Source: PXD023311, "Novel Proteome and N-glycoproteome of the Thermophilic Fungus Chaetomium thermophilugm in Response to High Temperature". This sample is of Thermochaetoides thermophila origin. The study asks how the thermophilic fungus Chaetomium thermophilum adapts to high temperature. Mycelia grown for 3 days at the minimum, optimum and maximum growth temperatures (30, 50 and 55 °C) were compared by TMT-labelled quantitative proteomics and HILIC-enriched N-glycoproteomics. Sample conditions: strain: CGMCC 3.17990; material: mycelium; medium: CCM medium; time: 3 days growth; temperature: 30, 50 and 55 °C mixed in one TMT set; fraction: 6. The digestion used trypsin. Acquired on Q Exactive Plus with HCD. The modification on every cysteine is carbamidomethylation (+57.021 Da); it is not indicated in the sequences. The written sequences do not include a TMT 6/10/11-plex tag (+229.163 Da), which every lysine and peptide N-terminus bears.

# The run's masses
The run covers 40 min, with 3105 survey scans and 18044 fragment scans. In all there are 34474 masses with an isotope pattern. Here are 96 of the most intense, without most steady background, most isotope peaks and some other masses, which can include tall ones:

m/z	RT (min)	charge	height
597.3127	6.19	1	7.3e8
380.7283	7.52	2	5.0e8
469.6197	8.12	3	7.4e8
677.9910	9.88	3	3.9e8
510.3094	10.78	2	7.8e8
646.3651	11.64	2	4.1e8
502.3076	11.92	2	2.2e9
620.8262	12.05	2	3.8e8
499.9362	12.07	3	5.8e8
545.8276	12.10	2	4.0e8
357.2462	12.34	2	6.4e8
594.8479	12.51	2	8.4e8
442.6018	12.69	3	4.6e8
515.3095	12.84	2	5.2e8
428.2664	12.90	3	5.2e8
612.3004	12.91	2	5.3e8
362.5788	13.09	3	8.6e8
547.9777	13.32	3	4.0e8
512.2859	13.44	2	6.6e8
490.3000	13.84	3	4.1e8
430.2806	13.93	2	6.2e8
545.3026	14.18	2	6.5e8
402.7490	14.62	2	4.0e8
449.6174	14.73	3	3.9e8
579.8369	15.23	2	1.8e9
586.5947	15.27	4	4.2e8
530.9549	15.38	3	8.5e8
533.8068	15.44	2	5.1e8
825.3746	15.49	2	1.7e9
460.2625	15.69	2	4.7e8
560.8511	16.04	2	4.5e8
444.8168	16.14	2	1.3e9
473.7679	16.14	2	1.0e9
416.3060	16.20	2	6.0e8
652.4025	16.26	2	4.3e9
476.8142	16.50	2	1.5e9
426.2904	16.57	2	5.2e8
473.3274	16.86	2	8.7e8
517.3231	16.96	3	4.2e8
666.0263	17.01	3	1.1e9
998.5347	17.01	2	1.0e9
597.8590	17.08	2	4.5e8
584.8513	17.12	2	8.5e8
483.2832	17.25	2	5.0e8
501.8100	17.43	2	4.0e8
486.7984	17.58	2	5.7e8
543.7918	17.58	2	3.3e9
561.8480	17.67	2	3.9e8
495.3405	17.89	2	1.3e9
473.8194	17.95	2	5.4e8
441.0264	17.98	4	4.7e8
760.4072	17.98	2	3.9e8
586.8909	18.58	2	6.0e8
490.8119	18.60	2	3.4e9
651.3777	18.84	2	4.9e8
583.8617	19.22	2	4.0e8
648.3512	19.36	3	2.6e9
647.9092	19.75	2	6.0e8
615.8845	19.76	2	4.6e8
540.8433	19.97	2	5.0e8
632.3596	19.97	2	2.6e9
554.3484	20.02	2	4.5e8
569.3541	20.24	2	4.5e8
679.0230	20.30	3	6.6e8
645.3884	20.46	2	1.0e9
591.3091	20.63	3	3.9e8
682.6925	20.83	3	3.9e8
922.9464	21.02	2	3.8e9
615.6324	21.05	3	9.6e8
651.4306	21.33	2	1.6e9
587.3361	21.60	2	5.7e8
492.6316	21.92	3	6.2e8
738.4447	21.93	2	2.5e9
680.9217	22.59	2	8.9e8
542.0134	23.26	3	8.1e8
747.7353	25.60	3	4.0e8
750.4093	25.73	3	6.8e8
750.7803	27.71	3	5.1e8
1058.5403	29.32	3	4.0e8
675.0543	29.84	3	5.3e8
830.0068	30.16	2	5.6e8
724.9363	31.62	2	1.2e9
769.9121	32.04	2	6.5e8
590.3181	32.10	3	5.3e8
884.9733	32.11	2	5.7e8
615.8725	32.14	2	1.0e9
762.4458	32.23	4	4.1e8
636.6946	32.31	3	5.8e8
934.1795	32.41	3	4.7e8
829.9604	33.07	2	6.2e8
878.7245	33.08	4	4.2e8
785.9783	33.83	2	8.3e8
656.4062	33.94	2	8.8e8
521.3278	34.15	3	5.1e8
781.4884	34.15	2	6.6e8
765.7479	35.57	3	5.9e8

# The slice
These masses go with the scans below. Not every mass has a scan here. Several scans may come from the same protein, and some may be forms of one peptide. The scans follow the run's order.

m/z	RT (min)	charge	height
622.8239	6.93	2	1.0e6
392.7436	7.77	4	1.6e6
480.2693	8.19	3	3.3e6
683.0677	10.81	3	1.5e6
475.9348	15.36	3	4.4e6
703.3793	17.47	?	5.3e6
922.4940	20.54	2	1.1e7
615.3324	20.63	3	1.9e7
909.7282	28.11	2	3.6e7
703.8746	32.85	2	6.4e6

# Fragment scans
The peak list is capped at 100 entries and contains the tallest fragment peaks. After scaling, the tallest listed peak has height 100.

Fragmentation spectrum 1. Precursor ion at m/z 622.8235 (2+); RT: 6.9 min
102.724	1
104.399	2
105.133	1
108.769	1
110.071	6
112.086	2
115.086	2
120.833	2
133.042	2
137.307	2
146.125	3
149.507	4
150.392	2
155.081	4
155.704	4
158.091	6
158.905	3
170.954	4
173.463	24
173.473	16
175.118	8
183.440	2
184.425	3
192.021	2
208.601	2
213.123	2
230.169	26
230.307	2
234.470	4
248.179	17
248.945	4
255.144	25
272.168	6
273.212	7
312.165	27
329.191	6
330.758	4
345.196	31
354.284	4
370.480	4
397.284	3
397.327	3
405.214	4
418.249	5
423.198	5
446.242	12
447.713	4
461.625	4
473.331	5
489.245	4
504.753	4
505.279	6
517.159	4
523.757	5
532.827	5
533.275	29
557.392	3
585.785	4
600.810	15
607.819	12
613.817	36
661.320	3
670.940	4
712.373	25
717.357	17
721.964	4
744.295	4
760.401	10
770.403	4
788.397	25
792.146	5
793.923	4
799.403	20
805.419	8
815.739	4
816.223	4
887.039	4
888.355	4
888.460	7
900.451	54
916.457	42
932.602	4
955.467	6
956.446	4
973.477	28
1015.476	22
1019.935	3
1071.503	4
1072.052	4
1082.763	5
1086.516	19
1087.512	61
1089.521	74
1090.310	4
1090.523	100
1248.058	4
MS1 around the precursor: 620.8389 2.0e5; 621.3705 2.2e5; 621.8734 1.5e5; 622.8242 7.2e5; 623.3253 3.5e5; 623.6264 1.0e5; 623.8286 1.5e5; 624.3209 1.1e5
Putative IDs:
1) DTSPSAQGPR (99%)
Protein: Putative inositol polyphosphate protein (CTHT_0061260, G0SF95, Chaetomium thermophilum)
Labelled peaks: imm. R-NH3 112.086, int GP 155.081, y1-NH3 158.091, y1 175.118, cleaved tag 230.169, y2-NH3 255.144, y2 272.168, y3-NH3 312.165, y3 329.191, b1 345.196, a2 418.249, b2 446.242, a3 505.279, b3 533.275, p-H2O(2+) 613.817, y7 712.373, b5 717.357, a6 760.401, b6 788.397, y8 799.403, a7 888.460, y9 900.451, b7 916.457, b8-H2O 955.467, b8-NH3 956.446, b8 973.477

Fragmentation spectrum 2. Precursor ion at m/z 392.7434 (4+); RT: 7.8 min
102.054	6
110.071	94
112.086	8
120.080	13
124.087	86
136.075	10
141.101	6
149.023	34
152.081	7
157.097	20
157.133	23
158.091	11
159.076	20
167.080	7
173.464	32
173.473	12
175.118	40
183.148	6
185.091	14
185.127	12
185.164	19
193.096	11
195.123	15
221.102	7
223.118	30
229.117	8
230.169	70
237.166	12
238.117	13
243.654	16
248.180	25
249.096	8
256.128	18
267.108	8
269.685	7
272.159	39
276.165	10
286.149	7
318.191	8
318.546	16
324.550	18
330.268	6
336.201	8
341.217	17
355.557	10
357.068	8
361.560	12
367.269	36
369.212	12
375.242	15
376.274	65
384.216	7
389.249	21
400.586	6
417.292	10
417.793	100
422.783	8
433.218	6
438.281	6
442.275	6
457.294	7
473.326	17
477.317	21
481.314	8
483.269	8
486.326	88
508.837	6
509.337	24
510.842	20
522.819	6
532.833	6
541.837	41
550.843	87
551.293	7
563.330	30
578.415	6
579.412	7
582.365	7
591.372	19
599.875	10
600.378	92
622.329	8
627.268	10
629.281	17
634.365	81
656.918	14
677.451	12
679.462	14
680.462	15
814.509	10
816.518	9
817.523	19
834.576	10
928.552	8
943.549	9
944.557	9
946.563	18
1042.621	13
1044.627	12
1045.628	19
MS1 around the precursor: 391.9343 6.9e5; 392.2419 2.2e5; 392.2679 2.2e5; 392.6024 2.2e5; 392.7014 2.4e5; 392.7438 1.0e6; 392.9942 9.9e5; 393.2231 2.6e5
Putative IDs: no confident match

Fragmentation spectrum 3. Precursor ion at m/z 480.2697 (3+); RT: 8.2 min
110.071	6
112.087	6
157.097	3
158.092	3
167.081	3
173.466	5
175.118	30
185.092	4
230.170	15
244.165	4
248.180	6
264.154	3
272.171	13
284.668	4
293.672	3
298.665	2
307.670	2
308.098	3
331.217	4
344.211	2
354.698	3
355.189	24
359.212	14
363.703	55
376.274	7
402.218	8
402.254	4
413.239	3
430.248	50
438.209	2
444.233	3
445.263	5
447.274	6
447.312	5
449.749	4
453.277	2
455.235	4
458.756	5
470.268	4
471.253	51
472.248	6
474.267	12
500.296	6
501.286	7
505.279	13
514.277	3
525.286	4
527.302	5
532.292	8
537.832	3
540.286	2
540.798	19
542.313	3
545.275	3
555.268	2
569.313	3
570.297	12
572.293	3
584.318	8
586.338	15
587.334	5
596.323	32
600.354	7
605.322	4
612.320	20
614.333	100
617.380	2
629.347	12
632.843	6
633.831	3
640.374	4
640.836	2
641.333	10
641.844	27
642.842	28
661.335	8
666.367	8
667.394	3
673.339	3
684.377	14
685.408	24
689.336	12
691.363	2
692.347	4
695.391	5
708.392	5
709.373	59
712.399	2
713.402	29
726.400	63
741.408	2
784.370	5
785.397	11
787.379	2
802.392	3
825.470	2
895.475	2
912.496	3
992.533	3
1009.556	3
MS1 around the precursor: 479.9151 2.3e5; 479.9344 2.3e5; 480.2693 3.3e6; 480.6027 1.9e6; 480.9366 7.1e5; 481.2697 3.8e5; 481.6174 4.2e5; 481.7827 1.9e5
Putative IDs:
1) EAPSVPSNRPR (99%)
Protein: Putative inositol polyphosphate protein (CTHT_0061260, G0SF95, Chaetomium thermophilum)
Labelled peaks: imm. R-NH3 112.087, int PS-CO 157.097, y1-NH3 158.092, int PS-H2O 167.081, y1 175.118, int PS 185.092, cleaved tag 230.170, y2 272.171, a1 331.217, y6-H2O(2+) 354.698, y6-NH3(2+) 355.189, b1 359.212, y6(2+) 363.703, a2 402.254, y7(2+) 413.239, b2 430.248, int PSNR 455.235, p-H2O(3+) 474.267, y9(2+) 505.279, y4-NH3 525.286, b3 527.302, y10(2+) 540.798, y4 542.313, b9(2+) 584.318, a4 586.338, b4-H2O 596.323, y5-NH3 612.320, b4 614.333, y5 629.347, b10(2+) 632.843, a5 685.408, b5-H2O 695.391, y6-H2O 708.392, y6-NH3 709.373, b5 713.402, y6 726.400, y7 825.470, y8-NH3 895.475, y8 912.496, y9-NH3 992.533, y9 1009.556

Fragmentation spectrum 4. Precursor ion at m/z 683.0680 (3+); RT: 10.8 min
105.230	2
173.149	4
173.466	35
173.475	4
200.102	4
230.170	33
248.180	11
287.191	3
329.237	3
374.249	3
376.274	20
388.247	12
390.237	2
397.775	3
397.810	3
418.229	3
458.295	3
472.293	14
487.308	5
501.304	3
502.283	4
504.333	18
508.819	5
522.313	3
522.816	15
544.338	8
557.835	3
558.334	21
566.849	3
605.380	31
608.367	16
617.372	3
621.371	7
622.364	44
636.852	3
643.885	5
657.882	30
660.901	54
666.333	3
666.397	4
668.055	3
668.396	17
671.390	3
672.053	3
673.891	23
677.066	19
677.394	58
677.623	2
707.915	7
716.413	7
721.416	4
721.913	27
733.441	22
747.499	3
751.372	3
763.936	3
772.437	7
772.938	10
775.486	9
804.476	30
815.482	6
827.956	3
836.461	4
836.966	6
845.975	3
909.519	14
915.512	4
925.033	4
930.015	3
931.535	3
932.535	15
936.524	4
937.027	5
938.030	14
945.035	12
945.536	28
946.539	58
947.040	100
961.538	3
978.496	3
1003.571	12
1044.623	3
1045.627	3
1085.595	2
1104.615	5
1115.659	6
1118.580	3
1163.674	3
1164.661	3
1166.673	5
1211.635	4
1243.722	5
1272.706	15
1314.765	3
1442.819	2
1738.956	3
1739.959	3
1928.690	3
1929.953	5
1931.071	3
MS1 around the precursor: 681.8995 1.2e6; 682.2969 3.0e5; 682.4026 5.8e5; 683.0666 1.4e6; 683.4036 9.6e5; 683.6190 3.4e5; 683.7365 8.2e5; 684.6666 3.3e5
Putative IDs:
1) GMKPATAQAQTQK (99%)
Protein: Serine/threonine-protein kinase-like protein (CTHT_0055480, G0SC09, Chaetomium thermophilum)
Labelled peaks: int AQ 200.102, cleaved tag 230.170, b1 287.191, y1 376.274, b3(2+) 388.247, a2 390.237, b2 418.229, b5(2+) 472.293, y2-NH3 487.308, y7(2+) 502.283, y2 504.333, b6(2+) 522.816, b7(2+) 558.334, y3 605.380, b8(2+) 622.364, y10(2+) 636.852, b9(2+) 657.882, p-H2O(3+) 677.066, p-NH3(3+) 677.394, y4-NH3 716.413, b10(2+) 721.913, y4 733.441, a3 747.499, b11(2+) 772.437, b11(2+) M+1 772.938, b3 775.486, y5 804.476, y11(2+) 815.482, b12-NH3(2+) 827.956, b12(2+) 836.461, b12(2+) M+1 836.966, y6-NH3 915.512, y6 932.535, y7 1003.571, b6 1044.623, b6 M+1 1045.627, y8 1104.615, b7 1115.659, b8 1243.722, y10 1272.706, b9 1314.765, b10 1442.819

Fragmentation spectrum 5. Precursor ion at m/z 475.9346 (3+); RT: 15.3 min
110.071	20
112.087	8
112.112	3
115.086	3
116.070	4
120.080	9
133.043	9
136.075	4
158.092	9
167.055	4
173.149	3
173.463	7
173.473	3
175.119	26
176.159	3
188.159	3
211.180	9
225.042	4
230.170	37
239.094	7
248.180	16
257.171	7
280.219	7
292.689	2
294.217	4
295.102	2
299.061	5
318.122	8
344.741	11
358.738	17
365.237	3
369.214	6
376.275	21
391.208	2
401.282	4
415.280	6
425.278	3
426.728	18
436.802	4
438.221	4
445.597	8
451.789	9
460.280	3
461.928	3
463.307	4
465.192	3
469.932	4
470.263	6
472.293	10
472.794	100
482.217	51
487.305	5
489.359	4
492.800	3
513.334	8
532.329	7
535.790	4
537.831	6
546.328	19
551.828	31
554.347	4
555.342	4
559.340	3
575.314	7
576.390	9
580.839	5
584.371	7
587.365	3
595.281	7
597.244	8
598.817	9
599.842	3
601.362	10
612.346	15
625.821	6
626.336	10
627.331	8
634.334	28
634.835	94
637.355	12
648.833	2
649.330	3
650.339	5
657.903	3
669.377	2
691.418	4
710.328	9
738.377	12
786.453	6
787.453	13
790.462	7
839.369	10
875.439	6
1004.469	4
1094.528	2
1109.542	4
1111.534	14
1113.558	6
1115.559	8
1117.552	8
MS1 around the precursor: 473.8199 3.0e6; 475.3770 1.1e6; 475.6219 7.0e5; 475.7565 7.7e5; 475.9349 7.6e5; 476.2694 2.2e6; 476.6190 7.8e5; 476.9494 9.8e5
Putative IDs:
1) KEIDFCR (99%)
Protein: Cytosolic Fe-S cluster assembling factor nbp35-like protein (NBP35, G0S3W2, Chaetomium thermophilum)
Labelled peaks: imm. R-NH3 112.087, imm. F 120.080, imm. C(cam) 133.043, y1-NH3 158.092, y1 175.119, cleaved tag 230.170, b1(2+) 294.217, y2-NH3 318.122, b2(2+) 358.738, b3(2+) 415.280, y3-NH3 465.192, p-H2O(3+) 469.932, p-NH3(3+) 470.263, b4(2+) 472.794, y3 482.217, b5(2+) 546.328, y4 597.244, b6(2+) 626.336, y5 710.328, y6 839.369

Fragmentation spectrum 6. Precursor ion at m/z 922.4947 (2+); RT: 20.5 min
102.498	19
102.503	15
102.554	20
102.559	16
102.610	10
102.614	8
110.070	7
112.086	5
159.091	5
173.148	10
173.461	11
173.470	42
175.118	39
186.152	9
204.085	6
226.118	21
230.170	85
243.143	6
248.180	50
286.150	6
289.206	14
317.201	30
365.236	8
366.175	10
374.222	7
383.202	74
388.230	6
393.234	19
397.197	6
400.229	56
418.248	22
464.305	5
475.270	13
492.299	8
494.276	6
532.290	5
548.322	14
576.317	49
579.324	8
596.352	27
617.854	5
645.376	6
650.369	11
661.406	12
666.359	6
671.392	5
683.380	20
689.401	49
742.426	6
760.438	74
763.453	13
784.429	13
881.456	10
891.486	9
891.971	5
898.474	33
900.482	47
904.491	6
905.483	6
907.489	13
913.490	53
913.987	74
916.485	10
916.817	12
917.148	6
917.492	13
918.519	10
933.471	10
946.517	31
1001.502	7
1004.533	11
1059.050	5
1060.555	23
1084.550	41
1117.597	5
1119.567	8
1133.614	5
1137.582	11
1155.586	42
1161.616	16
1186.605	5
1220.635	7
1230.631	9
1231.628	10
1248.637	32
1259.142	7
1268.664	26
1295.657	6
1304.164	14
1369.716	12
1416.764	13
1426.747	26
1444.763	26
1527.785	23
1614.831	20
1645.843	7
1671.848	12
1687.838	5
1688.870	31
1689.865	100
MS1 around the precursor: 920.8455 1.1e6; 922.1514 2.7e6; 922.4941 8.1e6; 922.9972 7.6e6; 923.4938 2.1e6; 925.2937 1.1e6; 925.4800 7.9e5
Putative IDs:
1) STGTLAWNTSPVPQR (99%)
Protein: Acid phosphatase-like protein (CTHT_0072020, G0SFT1, Chaetomium thermophilum)
Labelled peaks: imm. R-NH3 112.086, imm. W 159.091, y1 175.118, int PQ 226.118, cleaved tag 230.170, y2-NH3 286.150, a1 289.206, b1 317.201, y3-NH3 383.202, y3 400.229, b2 418.248, b3 475.270, a4 548.322, b4 576.317, y5-NH3 579.324, y5 596.352, a5 661.406, y6-NH3 666.359, b5-H2O 671.392, y6 683.380, b5 689.401, b6-H2O 742.426, b6 760.438, y7 784.429, y8 898.474, p-H2O(2+) 913.490, p-NH3(2+) 913.987, a7 918.519, b7 946.517, b8 1060.555, y9 1084.550, a9 1133.614, y10-H2O 1137.582, y10 1155.586, b9 1161.616, a10 1220.635, b10-H2O 1230.631, b10-H2O M+1 1231.628, b10 1248.637, y11 1268.664, y12 1369.716, a12 1416.764, y13 1426.747, b12 1444.763, y14 1527.785

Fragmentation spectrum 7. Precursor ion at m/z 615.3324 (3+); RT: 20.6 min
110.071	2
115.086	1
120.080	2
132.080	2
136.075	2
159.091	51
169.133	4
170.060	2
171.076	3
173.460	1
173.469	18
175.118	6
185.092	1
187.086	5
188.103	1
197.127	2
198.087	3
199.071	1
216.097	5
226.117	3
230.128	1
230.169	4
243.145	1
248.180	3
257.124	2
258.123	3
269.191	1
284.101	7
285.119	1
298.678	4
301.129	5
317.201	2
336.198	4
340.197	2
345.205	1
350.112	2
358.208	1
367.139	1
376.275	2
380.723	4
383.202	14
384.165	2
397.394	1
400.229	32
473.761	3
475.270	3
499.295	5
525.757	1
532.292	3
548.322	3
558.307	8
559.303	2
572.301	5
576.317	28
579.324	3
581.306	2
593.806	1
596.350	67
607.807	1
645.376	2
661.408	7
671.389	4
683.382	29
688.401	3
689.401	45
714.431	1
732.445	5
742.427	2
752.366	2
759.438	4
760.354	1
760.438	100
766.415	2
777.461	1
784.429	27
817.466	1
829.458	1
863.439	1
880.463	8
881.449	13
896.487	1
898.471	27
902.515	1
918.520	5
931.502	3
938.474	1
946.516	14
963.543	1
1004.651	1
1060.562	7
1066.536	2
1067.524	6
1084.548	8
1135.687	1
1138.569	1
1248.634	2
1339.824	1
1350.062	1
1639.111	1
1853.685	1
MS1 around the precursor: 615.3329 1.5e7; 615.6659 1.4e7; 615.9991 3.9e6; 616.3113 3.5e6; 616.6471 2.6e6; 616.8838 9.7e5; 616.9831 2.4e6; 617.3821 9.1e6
Same neutral mass as scan 6, at another charge and at about the same time. Recurring here: scan 6's b10, y1, y3, y5, y6, y7, y8 and y9.
Putative IDs:
1) STGTLAWNTSPVPQR (99%)
Protein: Acid phosphatase-like protein (CTHT_0072020, G0SFT1, Chaetomium thermophilum)
Labelled peaks: imm. W 159.091, int PV-CO 169.133, y1 175.118, int SP 185.092, int NT-CO 188.103, int PV 197.127, int NT-H2O 198.087, int NT 216.097, int PQ 226.117, int AW-CO 230.128, cleaved tag 230.169, int AW 258.123, y5(2+) 298.678, int WN 301.129, b1 317.201, y3-NH3 383.202, y3 400.229, b3 475.270, y4 499.295, a4 548.322, b4-H2O 558.307, b4 576.317, y5-NH3 579.324, y5 596.350, a5 661.408, b5-H2O 671.389, y6 683.382, b5 689.401, a6 732.445, b6-H2O 742.427, b6 760.438, y7-H2O 766.415, y7 784.429, y8-H2O 880.463, y8-NH3 881.449, y8 898.471, a7 918.520, b7 946.516, b8 1060.562, y9-H2O 1066.536, y9-NH3 1067.524, y9 1084.548, y10-NH3 1138.569, b10 1248.634

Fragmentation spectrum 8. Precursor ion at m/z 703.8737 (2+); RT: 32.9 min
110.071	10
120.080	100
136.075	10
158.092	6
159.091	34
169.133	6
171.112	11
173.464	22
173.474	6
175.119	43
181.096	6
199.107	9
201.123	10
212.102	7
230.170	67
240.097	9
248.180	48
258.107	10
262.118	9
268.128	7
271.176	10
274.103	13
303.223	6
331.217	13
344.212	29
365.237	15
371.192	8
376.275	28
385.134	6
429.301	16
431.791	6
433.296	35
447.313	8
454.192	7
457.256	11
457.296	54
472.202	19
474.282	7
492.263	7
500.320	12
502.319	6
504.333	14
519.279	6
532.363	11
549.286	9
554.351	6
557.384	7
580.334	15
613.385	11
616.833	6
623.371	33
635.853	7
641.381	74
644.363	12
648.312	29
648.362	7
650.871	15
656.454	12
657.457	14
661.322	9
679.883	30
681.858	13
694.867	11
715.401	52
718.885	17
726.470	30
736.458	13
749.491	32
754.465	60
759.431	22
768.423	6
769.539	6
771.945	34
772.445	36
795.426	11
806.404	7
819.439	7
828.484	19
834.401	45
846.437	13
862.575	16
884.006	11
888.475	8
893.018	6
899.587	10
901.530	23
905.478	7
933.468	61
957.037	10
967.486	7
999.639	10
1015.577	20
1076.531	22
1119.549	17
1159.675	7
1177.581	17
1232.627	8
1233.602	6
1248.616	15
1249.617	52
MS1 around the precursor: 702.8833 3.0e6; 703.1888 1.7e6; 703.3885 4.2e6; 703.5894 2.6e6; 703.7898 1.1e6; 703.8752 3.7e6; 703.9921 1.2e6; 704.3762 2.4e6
Putative IDs:
1) TGMEWVWLR (99%)
Protein: Cryptic loci regulator 2 N-terminal domain-containing protein (CTHT_0034380, G0S668, Chaetomium thermophilum)
Labelled peaks: y1-NH3 158.092, imm. W 159.091, y1 175.119, cleaved tag 230.170, y2-NH3 271.176, a1 303.223, b1 331.217, y3-NH3 457.256, y3 474.282, b3 519.279, p-H2O(2+) 694.867, y5 759.431, a5 806.404, b5 834.401, y6 888.475, a6 905.478, b6 933.468, y8 1076.531, b7 1119.549, b8 1232.627

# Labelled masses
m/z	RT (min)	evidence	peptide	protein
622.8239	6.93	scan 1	DTSPSAQGPR	Putative inositol polyphosphate protein (G0SF95)
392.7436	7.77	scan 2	unlabelled	-
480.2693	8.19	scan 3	EAPSVPSNRPR	Putative inositol polyphosphate protein (G0SF95)
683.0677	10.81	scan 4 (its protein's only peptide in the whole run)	GMKPATAQAQTQK	Serine/threonine-protein kinase-like protein (G0SC09) (rests on one peptide)
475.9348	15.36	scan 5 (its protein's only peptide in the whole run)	KEIDFCR	NBP35 (rests on one peptide)
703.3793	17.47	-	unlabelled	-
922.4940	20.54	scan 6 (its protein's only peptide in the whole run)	STGTLAWNTSPVPQR	Acid phosphatase-like protein (G0SFT1) (rests on one peptide)
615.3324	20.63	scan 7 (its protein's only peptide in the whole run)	STGTLAWNTSPVPQR	Acid phosphatase-like protein (G0SFT1) (rests on one peptide)
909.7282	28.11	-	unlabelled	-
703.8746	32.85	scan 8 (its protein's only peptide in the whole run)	TGMEWVWLR	Cryptic loci regulator 2 N-terminal domain-containing protein (G0S668) (rests on one peptide)

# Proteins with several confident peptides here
- Scans 1 and 3: 2 peptides of Putative inositol polyphosphate protein (CTHT_0061260, G0SF95, Chaetomium thermophilum). These scans cover residues 143-152 and 178-188 of its 1330 residues.